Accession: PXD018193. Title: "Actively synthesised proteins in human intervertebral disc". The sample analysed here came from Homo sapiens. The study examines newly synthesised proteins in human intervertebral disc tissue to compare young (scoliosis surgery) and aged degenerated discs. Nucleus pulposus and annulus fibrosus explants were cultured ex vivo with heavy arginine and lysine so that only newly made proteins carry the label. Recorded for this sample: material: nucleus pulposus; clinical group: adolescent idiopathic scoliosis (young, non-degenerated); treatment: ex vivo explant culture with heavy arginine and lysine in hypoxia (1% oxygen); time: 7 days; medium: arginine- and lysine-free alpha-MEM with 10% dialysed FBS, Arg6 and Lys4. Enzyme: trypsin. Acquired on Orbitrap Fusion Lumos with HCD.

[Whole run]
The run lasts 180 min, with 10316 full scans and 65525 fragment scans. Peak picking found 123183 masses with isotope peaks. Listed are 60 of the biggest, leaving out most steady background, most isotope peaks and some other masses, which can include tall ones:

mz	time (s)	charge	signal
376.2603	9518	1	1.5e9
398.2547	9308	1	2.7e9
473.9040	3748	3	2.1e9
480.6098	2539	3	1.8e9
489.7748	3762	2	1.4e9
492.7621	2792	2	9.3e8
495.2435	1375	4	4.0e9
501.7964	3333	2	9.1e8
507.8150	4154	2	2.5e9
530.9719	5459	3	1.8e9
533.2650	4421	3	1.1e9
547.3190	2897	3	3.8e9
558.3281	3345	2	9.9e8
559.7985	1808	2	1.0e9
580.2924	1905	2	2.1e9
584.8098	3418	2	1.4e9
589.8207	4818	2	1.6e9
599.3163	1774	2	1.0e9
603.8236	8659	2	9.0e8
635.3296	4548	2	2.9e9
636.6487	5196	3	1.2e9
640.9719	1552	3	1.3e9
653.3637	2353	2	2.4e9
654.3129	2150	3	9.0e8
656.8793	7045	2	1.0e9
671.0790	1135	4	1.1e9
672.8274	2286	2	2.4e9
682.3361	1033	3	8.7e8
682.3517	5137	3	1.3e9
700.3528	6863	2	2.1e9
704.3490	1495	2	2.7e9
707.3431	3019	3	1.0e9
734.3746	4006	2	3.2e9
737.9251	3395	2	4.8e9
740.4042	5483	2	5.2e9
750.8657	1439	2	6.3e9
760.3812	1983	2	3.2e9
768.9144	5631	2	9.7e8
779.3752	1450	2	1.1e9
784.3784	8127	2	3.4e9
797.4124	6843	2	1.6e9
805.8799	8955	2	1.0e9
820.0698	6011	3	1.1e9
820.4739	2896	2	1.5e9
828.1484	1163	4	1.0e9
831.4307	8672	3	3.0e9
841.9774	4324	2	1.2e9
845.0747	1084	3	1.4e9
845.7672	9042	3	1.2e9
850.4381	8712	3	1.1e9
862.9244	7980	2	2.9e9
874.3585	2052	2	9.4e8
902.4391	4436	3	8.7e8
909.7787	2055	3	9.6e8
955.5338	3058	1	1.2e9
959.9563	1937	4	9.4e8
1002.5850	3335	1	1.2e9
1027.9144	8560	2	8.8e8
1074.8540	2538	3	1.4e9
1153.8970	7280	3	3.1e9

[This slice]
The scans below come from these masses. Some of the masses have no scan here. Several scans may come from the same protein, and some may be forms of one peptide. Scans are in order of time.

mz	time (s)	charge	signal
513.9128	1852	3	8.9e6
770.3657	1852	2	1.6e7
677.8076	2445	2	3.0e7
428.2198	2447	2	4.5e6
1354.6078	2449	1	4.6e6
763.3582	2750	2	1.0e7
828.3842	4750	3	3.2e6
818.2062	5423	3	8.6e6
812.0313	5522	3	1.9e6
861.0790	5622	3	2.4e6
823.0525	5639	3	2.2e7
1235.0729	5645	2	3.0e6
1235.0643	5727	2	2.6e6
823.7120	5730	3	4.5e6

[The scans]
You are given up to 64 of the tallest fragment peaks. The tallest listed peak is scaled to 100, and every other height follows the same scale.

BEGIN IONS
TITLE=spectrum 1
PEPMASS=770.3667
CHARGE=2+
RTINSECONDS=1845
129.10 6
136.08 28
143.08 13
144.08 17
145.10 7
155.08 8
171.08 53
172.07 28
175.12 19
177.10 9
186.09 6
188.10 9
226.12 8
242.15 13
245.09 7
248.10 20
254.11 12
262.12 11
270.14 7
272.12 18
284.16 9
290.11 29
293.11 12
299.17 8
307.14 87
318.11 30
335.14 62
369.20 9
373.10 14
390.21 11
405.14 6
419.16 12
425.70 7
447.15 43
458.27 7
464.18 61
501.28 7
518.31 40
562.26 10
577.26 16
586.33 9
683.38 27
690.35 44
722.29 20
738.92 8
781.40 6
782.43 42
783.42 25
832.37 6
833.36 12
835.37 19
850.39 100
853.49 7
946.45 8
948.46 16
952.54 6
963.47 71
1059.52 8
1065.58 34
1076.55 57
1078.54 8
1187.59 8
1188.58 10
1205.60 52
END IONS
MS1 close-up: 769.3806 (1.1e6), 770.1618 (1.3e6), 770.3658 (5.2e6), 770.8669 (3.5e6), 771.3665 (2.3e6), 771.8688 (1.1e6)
Assignments: y4 at 518.31; y7^2 at 425.70; y8 at 963.47; y9 at 1076.55; y10 at 1205.60; b1 at 172.07; b2 at 335.14; b3 at 464.18; b4 at 577.26; b6 at 850.39; y1-18 at 129.10; y4-17 at 501.28; y8-17 at 946.45; y10-18 at 1187.59; y10-17 at 1188.58; b2-17 at 318.11; b3-17 at 447.15; b6-18 at 832.37; b6-17 at 833.36; a1 at 144.08; a2 at 307.14; internal-YE at 293.11; imm Y at 136.08
Top candidate: (cam)-NYELLC(cam)GDNTRK, leaning, 75%
From: Serotransferrin (TF, Q29443, Bos taurus), a common contaminant, if the peptide is right

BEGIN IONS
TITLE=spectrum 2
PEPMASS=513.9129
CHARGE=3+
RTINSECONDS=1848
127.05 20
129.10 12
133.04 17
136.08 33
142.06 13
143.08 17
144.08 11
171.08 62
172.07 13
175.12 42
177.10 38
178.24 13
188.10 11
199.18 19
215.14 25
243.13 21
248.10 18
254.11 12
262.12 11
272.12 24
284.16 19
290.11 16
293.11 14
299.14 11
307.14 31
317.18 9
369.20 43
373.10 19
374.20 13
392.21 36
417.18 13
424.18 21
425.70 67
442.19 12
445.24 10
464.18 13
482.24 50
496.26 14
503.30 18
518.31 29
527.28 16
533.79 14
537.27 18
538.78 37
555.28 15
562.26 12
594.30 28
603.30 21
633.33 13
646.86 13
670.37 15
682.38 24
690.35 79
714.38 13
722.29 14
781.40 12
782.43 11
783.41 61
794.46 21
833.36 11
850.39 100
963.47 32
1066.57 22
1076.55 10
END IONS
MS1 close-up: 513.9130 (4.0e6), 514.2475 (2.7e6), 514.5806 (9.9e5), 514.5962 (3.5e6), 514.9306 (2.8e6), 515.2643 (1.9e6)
Assignments: y4 at 518.31; y5 at 633.33; y7^2 at 425.70; y8 at 963.47; y8^2 at 482.24; y9 at 1076.55; y9^2 at 538.78; y10^2 at 603.30; b1 at 172.07; b3 at 464.18; b6 at 850.39; y1-18 at 129.10; y7-17^2 at 417.18; y10-18^2 at 594.30; b6-17 at 833.36; a1 at 144.08; a2 at 307.14; imm C(cam) at 133.04; imm Y at 136.08
Top candidate: (cam)-NYELLC(cam)GDNTRK, fairly confident, 90%
From: Serotransferrin (TF, Q29443, Bos taurus), a common contaminant

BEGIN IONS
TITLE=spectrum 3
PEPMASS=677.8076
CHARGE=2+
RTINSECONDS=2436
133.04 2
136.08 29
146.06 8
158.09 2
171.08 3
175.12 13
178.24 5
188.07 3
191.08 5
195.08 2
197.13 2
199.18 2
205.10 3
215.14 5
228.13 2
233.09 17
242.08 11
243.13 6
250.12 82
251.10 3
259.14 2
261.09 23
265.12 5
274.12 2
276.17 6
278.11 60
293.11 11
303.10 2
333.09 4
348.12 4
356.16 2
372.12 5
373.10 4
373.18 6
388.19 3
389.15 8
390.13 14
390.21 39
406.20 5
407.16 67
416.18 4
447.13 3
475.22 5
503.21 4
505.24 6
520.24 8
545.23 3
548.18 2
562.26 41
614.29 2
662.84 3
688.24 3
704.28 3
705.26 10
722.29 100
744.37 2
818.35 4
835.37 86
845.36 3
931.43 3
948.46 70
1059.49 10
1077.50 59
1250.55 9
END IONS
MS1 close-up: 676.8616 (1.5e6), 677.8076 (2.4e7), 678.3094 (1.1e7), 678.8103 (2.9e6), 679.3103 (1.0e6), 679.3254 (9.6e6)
Assignments: y1 at 175.12; y2 at 276.17; y3 at 390.21; y4 at 505.24; y5 at 562.26; y6 at 722.29; y7 at 835.37; y8 at 948.46; y9 at 1077.50; b2 at 278.11; b3 at 407.16; b4 at 520.24; y1-17 at 158.09; y2-17 at 259.14; y3-17 at 373.18; y5-17 at 545.23; y6-18 at 704.28; y6-17 at 705.26; y7-17 at 818.35; y8-17 at 931.43; y9-18 at 1059.49; b2-17 at 261.09; b3-18 at 389.15; b3-17 at 390.13; b4-17 at 503.21; a2 at 250.12; internal-EL-28 at 215.14; internal-EL at 243.13; internal-YE-28 at 265.12; internal-LC(cam) at 274.12; internal-YE at 293.11; internal-C(cam)GD at 333.09; internal-YEL-18 at 388.19; internal-YEL at 406.20; internal-C(cam)GDN at 447.13; imm C(cam) at 133.04; imm Y at 136.08
Top candidate: NYELLC(cam)GDNTR, confident, 99%
From: Serotransferrin (TF, Q29443, Bos taurus), a common contaminant

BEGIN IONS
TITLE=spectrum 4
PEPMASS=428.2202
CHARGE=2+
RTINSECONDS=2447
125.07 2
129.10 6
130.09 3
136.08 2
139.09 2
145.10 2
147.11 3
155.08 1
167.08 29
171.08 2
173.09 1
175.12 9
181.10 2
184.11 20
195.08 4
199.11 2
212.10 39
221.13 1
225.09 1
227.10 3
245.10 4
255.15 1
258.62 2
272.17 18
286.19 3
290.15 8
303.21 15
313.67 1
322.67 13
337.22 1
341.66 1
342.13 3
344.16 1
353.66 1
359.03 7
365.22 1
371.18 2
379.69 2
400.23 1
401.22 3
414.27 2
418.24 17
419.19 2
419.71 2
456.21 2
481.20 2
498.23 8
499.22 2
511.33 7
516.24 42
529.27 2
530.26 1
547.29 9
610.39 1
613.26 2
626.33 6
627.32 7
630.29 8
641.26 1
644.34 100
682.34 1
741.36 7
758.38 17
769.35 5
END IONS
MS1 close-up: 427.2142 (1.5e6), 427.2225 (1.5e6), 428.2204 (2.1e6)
Assignments: y1 at 147.11; y2 at 303.21; y3 at 418.24; y4 at 547.29; y5 at 644.34; y5^2 at 322.67; y6 at 758.38; y6^2 at 379.69; b2 at 212.10; y1-18 at 129.10; y1-17 at 130.09; y2-17 at 286.19; y3-18 at 400.23; y3-17 at 401.22; y4-18 at 529.27; y4-17 at 530.26; y5-18 at 626.33; y5-17 at 627.32; y5-18^2 at 313.67; y6-17 at 741.36; y6-17^2 at 371.18; b2-17 at 195.08; a2 at 184.11; precursor-17^2 at 419.71; internal-PE-28 at 199.11; internal-PE at 227.10; internal-PED at 342.13; internal-PEDR at 498.23
Top candidate: PNPEDRK, confident, 99%
From: Serotransferrin (TF, Q29443, Bos taurus), a common contaminant

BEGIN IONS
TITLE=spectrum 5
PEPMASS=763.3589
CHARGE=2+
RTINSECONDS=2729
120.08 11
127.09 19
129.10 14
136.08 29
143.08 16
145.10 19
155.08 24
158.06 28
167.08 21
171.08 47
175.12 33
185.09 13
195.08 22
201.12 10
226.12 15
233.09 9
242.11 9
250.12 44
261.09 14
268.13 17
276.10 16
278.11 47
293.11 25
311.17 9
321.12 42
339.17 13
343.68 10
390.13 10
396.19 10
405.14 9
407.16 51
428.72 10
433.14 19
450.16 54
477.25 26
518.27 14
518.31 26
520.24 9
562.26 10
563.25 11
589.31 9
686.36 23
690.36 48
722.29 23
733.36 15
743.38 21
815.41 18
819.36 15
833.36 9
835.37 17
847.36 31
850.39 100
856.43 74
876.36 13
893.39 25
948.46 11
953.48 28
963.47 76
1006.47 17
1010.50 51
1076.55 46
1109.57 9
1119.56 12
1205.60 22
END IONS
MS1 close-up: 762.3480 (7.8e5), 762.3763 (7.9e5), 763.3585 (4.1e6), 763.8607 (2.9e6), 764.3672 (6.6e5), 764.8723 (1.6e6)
Compared with scan 2, the neutral mass is about 14.01 Da lighter. Recurring here: scan 2's y4, y8 and y9. Shifted by that mass: that scan's b1 to 158.06, b3 to 450.16.
Assignments: y4 at 518.31; y6 at 690.36; y7 at 850.39; y8 at 963.47; y9 at 1076.55; y10 at 1205.60; b1 at 158.06; b2 at 321.12; b3 at 450.16; b4 at 563.25; b7 at 893.39; y1-18 at 129.10; y7-17 at 833.36; b3-17 at 433.14; b7-17 at 876.36; imm Y at 136.08
Top candidate: (carb)-NYELLC(cam)GDNTRK, fairly confident, 85%
From: Serotransferrin (TF, Q29443, Bos taurus), a common contaminant

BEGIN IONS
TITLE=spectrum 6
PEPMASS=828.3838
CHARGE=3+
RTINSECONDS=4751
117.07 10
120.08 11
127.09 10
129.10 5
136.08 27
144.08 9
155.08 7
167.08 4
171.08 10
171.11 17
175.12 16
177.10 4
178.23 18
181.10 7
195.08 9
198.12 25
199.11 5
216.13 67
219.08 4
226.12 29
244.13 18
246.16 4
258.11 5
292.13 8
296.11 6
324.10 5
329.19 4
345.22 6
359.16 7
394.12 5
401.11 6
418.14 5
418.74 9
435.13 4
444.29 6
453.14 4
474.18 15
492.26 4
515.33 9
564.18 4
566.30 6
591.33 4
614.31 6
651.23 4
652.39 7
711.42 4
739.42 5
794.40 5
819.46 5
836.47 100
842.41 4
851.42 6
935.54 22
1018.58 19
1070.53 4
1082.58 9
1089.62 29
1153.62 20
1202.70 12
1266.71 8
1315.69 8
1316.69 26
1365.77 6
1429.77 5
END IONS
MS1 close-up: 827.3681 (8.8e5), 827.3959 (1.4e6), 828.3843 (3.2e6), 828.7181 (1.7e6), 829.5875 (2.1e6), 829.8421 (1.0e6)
Assignments: y1 at 175.12; y2 at 246.16; y3 at 345.22; y4 at 444.29; y5 at 515.33; y6 at 652.39; y7 at 739.42; y8 at 836.47; y8^2 at 418.74; y9 at 935.54; y10 at 1082.58; y11 at 1153.62; y12 at 1266.71; y13 at 1429.77; b2 at 244.13; b3 at 359.16; b4 at 474.18; y10-64 at 1018.58; y11-64 at 1089.62; y12-64 at 1202.70; y13-64 at 1365.77; b2-18 at 226.12; a1 at 117.07; a2 at 216.13; internal-AV at 171.11; internal-AM(ox) at 219.08; internal-QE at 258.11; internal-YQ at 292.13; internal-C(cam)Y-28 at 296.11; internal-C(cam)Y at 324.10; internal-DDY at 394.12; internal-QEC(cam) at 418.14; internal-EC(cam)Y-18 at 435.13; internal-EC(cam)Y at 453.14; internal-PSHAV at 492.26; internal-PSHAVV at 591.33; imm Y at 136.08
Top candidate: (cam)-SVDDYQEC(cam)YLAM(ox)VPSHAVVAR, leaning, 75%
From: Serotransferrin (TF, Q29443, Bos taurus), a common contaminant, if the peptide is right

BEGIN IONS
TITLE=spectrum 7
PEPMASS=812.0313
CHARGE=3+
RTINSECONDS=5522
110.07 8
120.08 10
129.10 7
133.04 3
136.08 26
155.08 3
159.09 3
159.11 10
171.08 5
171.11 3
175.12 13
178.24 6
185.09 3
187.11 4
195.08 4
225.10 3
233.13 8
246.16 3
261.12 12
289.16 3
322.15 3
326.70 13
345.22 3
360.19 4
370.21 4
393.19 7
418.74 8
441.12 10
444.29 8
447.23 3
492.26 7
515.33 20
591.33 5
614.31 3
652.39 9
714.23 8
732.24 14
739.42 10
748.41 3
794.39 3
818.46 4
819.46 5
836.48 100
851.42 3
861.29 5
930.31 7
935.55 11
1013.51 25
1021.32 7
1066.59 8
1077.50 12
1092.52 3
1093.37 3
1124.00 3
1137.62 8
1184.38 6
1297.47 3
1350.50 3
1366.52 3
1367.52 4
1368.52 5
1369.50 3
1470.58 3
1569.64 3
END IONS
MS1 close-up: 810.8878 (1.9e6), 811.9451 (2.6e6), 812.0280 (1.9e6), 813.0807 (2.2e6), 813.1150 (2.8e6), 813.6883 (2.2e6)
Assignments: y1 at 175.12; y2 at 246.16; y3 at 345.22; y4 at 444.29; y5 at 515.33; y6 at 652.39; y6^2 at 326.70; y7 at 739.42; y7^2 at 370.21; y8 at 836.48; y8^2 at 418.74; y9 at 935.55; y10 at 1066.59; y11 at 1137.62; b2 at 187.11; b4 at 441.12; b6 at 732.24; b7 at 861.29; b8 at 1021.32; b9 at 1184.38; b10 at 1297.47; y8-18 at 818.46; y8-17 at 819.46; b6-18 at 714.23; b11-18 at 1350.50; a2 at 159.11; internal-AV at 171.11; internal-PS at 185.09; internal-SH at 225.10; internal-PSH at 322.15; internal-PSHA at 393.19; internal-PSHAV at 492.26; internal-PSHAVV at 591.33; imm H at 110.07; imm C(cam) at 133.04; imm Y at 136.08
Top candidate: SVDDYQEC(cam)YLAMVPSHAVVAR, carrying an aluminium ion in place of three protons (+23.958 Da) at an undetermined site, fairly confident, 90%
From: Serotransferrin (TF, Q29443, Bos taurus), a common contaminant

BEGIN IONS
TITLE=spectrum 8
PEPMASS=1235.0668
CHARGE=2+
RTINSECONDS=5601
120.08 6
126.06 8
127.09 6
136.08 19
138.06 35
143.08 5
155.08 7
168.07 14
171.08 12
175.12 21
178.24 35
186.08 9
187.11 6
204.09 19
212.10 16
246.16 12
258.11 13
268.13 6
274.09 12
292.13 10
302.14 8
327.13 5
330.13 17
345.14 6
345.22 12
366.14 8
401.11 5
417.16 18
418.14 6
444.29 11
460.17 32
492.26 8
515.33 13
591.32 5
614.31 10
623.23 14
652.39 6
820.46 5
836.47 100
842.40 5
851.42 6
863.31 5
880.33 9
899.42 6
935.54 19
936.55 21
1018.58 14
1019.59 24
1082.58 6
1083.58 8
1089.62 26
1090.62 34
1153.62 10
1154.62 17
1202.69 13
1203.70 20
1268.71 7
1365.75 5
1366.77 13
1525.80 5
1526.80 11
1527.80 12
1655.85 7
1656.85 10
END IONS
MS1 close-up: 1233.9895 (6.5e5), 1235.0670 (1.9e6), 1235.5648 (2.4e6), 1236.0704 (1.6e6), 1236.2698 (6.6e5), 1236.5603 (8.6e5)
Against scan 7, the neutral mass is about 35.05 Da heavier. Recurring here: that scan's y1, y2, y3, y4, y5, y6, y8 and y9.
Assignments: y1 at 175.12; y2 at 246.16; y3 at 345.22; y4 at 444.29; y5 at 515.33; y6 at 652.39; y8 at 836.47; y9 at 935.54; y10 at 1082.58; y11 at 1153.62; b3 at 345.14; b4 at 460.17; b5 at 623.23; b7 at 880.33; y10-64 at 1018.58; y11-64 at 1089.62; y12-64 at 1202.69; y14-64 at 1525.80; b2-18 at 212.10; b3-18 at 327.13; b7-17 at 863.31; internal-VDD at 330.13; internal-QEC(cam) at 418.14; internal-PSHAV at 492.26; internal-PSHAVV at 591.32; imm Y at 136.08; y9+i at 936.55; y11-64+i at 1090.62; y12-64+i at 1203.70
Top candidate: (carb)-SVDDYQEC(cam)YLAM(ox)VPSHAVVAR, fairly confident, 85%
From: Serotransferrin (TF, Q29443, Bos taurus), a common contaminant

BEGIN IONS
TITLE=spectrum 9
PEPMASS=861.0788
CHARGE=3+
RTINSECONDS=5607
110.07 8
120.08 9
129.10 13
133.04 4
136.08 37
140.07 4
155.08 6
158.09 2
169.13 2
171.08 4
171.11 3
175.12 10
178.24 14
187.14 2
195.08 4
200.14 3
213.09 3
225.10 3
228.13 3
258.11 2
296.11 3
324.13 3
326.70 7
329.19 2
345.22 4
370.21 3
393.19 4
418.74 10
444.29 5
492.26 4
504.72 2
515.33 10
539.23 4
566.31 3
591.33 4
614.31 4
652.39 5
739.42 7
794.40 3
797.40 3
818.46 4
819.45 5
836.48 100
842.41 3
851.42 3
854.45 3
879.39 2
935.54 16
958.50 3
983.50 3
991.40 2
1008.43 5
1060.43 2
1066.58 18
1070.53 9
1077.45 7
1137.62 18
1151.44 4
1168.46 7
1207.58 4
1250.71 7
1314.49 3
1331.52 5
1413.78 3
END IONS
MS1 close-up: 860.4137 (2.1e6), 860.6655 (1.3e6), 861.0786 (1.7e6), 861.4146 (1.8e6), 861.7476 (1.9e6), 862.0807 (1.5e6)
Against scan 8, this peptide measures about 112.10 Da heavier. Shared peaks include that scan's y1, y3, y4, y5, y6, y8 and y9.
Assignments: y1 at 175.12; y3 at 345.22; y4 at 444.29; y5 at 515.33; y6 at 652.39; y6^2 at 326.70; y7 at 739.42; y7^2 at 370.21; y8 at 836.48; y8^2 at 418.74; y9 at 935.54; y10 at 1066.58; y11 at 1137.62; y12 at 1250.71; y13 at 1413.78; b7 at 879.39; b8 at 1008.43; b8^2 at 504.72; b9 at 1168.46; b10 at 1331.52; y1-17 at 158.09; y8-18 at 818.46; y8-17 at 819.45; b8-17 at 991.40; b9-17 at 1151.44; b10-17 at 1314.49; internal-AV at 171.11; internal-SH at 225.10; internal-QE at 258.11; internal-PSHA at 393.19; internal-PSHAV at 492.26; internal-PSHAVV at 591.33; imm H at 110.07; imm C(cam) at 133.04; imm Y at 136.08
Top candidate: (carb)-KSVDDYQEC(cam)YLAMVPSHAVVAR, leaning, 70%
From: Serotransferrin (TF, Q29443, Bos taurus), a common contaminant, if the peptide is right

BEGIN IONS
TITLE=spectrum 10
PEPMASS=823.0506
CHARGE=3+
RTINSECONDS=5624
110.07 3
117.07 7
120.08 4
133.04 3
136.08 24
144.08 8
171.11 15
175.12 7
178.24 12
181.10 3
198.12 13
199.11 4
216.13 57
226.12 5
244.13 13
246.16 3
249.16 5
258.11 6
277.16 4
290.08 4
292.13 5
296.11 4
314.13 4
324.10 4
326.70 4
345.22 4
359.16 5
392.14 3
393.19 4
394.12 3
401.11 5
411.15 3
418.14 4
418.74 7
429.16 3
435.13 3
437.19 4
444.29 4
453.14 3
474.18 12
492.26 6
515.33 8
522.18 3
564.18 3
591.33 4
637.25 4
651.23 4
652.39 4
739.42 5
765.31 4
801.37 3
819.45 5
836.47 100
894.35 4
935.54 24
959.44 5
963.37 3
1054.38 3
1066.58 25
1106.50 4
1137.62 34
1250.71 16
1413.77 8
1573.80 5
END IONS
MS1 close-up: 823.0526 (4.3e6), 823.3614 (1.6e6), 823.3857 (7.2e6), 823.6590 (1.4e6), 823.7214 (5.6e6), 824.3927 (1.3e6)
Compared with scan 7, this peptide measures about 33.06 Da heavier. Recurring here: scan 7's y6, y6^2, y7, y8, y8^2, y9, y10 and y11. Shifted by that mass: that scan's b4 to 474.18, b6 to 765.31, b7 to 894.35, b8 to 1054.38.
Assignments: y1 at 175.12; y2 at 246.16; y3 at 345.22; y4 at 444.29; y5 at 515.33; y6 at 652.39; y6^2 at 326.70; y7 at 739.42; y8 at 836.47; y8^2 at 418.74; y9 at 935.54; y10 at 1066.58; y11 at 1137.62; y12 at 1250.71; y13 at 1413.77; y14 at 1573.80; b2 at 244.13; b3 at 359.16; b4 at 474.18; b5 at 637.25; b6 at 765.31; b7 at 894.35; b8 at 1054.38; y8-17 at 819.45; b2-18 at 226.12; a1 at 117.07; a2 at 216.13; internal-AV at 171.11; internal-YL-28 at 249.16; internal-QE at 258.11; internal-YL at 277.16; internal-EC(cam) at 290.08; internal-YQ at 292.13; internal-C(cam)Y-28 at 296.11; internal-C(cam)Y at 324.10; internal-PSHA at 393.19; internal-DDY at 394.12; internal-QEC(cam) at 418.14; internal-EC(cam)Y-18 at 435.13; internal-C(cam)YL at 437.19; internal-EC(cam)Y at 453.14; internal-PSHAV at 492.26; internal-DDYQ at 522.18; internal-PSHAVV at 591.33; imm H at 110.07; imm C(cam) at 133.04; imm Y at 136.08
Top candidate: (cam)-SVDDYQEC(cam)YLAMVPSHAVVAR, leaning, 75%
From: Serotransferrin (TF, Q29443, Bos taurus), a common contaminant, if the peptide is right

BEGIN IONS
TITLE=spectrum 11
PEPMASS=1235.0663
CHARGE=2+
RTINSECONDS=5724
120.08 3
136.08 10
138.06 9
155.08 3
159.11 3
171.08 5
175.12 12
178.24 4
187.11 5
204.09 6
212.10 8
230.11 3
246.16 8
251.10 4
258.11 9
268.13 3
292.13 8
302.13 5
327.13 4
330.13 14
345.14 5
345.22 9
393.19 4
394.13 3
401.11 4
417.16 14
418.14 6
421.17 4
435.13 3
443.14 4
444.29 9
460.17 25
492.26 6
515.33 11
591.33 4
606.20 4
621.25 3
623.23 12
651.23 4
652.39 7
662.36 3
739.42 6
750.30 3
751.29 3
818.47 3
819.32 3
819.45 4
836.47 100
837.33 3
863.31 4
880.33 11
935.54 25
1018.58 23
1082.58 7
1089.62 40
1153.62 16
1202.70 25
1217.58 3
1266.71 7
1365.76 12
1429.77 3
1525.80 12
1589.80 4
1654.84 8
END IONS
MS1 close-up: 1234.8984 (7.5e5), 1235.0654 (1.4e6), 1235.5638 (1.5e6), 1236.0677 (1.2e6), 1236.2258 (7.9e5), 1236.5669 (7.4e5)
The same precursor as scan 8, but 2 min later. Recurring here: scan 8's y3, y4, y5, y6, y8, y9, y10 and y11.
Assignments: y1 at 175.12; y2 at 246.16; y3 at 345.22; y4 at 444.29; y5 at 515.33; y6 at 652.39; y7 at 739.42; y8 at 836.47; y9 at 935.54; y10 at 1082.58; y11 at 1153.62; y12 at 1266.71; y13 at 1429.77; y14 at 1589.80; b2 at 230.11; b3 at 345.14; b4 at 460.17; b5 at 623.23; b6 at 751.29; b7 at 880.33; y8-18 at 818.47; y8-17 at 819.45; y10-64 at 1018.58; y11-64 at 1089.62; y12-64 at 1202.70; y13-64 at 1365.76; y14-64 at 1525.80; y15-64 at 1654.84; b2-18 at 212.10; b3-18 at 327.13; b7-17 at 863.31; internal-QE at 258.11; internal-YQ at 292.13; internal-VDD at 330.13; internal-PSHA at 393.19; internal-DDY at 394.13; internal-QEC(cam) at 418.14; internal-YQE at 421.17; internal-PSHAV at 492.26; internal-PSHAVV at 591.33; imm Y at 136.08
Top candidate: (carb)-SVDDYQEC(cam)YLAM(ox)VPSHAVVAR, fairly confident, 85%
From: Serotransferrin (TF, Q29443, Bos taurus), a common contaminant

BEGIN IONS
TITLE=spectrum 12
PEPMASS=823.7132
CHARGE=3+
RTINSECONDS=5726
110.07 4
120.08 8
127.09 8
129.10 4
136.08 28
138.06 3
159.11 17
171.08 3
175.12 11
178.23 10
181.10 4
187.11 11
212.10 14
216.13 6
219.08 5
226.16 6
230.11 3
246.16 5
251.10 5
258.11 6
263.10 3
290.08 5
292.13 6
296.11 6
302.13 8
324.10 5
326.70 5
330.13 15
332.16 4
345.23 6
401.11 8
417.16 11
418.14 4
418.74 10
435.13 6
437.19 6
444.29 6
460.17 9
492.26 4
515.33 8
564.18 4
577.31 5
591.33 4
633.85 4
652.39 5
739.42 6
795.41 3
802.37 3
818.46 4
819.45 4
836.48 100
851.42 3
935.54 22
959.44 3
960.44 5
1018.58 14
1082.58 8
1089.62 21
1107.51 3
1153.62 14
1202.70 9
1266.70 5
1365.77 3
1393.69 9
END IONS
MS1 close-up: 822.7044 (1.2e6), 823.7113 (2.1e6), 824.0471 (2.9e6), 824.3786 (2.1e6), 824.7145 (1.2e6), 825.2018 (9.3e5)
The same neutral mass as scan 11, in a different charge state and at about the same time. The peaks in common include scan 11's y5, y6, y7, y8, y9, y10, y11 and y12.
Assignments: y1 at 175.12; y2 at 246.16; y3 at 345.23; y4 at 444.29; y5 at 515.33; y6 at 652.39; y6^2 at 326.70; y7 at 739.42; y8 at 836.48; y8^2 at 418.74; y9 at 935.54; y10 at 1082.58; y11 at 1153.62; y11^2 at 577.31; y12 at 1266.70; y12^2 at 633.85; y14^2 at 795.41; b2 at 230.11; b4 at 460.17; y8-18 at 818.46; y8-17 at 819.45; y10-64 at 1018.58; y11-64 at 1089.62; y12-64 at 1202.70; y13-64 at 1365.77; y15-17^2 at 851.42; b2-18 at 212.10; internal-AM(ox) at 219.08; internal-QE at 258.11; internal-EC(cam) at 290.08; internal-YQ at 292.13; internal-C(cam)Y-28 at 296.11; internal-C(cam)Y at 324.10; internal-VDD at 330.13; internal-LAM(ox) at 332.16; internal-QEC(cam) at 418.14; internal-C(cam)YL at 437.19; internal-PSHAV at 492.26; internal-PSHAVV at 591.33; imm H at 110.07; imm Y at 136.08
Top candidate: (carb)-SVDDYQEC(cam)YLAM(ox)VPSHAVVAR, leaning, 75%
From: Serotransferrin (TF, Q29443, Bos taurus), a common contaminant, if the peptide is right

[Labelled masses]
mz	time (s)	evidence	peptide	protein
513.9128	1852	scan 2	(cam)-NYELLC(cam)GDNTRK	TF of Bos taurus, a contaminant
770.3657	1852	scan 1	(cam)-NYELLC(cam)GDNTRK (uncertain)	TF of Bos taurus, a contaminant, if the peptide is right
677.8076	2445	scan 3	NYELLC(cam)GDNTR	TF of Bos taurus, a contaminant
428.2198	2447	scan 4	PNPEDRK	TF of Bos taurus, a contaminant
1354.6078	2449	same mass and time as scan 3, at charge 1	NYELLC(cam)GDNTR	TF of Bos taurus, a contaminant
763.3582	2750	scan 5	(carb)-NYELLC(cam)GDNTRK	TF of Bos taurus, a contaminant
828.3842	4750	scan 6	(cam)-SVDDYQEC(cam)YLAM(ox)VPSHAVVAR (uncertain)	TF of Bos taurus, a contaminant, if the peptide is right
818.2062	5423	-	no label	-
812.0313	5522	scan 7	SVDDYQEC(cam)YLAMVPSHAVVAR with an aluminium ion in place of three protons (+23.958 Da) (unlocalised)	TF of Bos taurus, a contaminant
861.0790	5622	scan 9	(carb)-KSVDDYQEC(cam)YLAMVPSHAVVAR (uncertain)	TF of Bos taurus, a contaminant, if the peptide is right
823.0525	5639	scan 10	(cam)-SVDDYQEC(cam)YLAMVPSHAVVAR (uncertain)	TF of Bos taurus, a contaminant, if the peptide is right
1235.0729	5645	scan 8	(carb)-SVDDYQEC(cam)YLAM(ox)VPSHAVVAR	TF of Bos taurus, a contaminant
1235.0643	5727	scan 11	(carb)-SVDDYQEC(cam)YLAM(ox)VPSHAVVAR	TF of Bos taurus, a contaminant
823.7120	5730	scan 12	(carb)-SVDDYQEC(cam)YLAM(ox)VPSHAVVAR (uncertain)	TF of Bos taurus, a contaminant, if the peptide is right

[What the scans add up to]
- Scans 2, 3, 4, 5, 7, 8 and 11: 4 peptides of Serotransferrin (TF, Q29443, Bos taurus), a common contaminant. These scans cover residues 238-277 of its 704 residues. Scans 1, 6, 9, 10 and 12 may belong here too.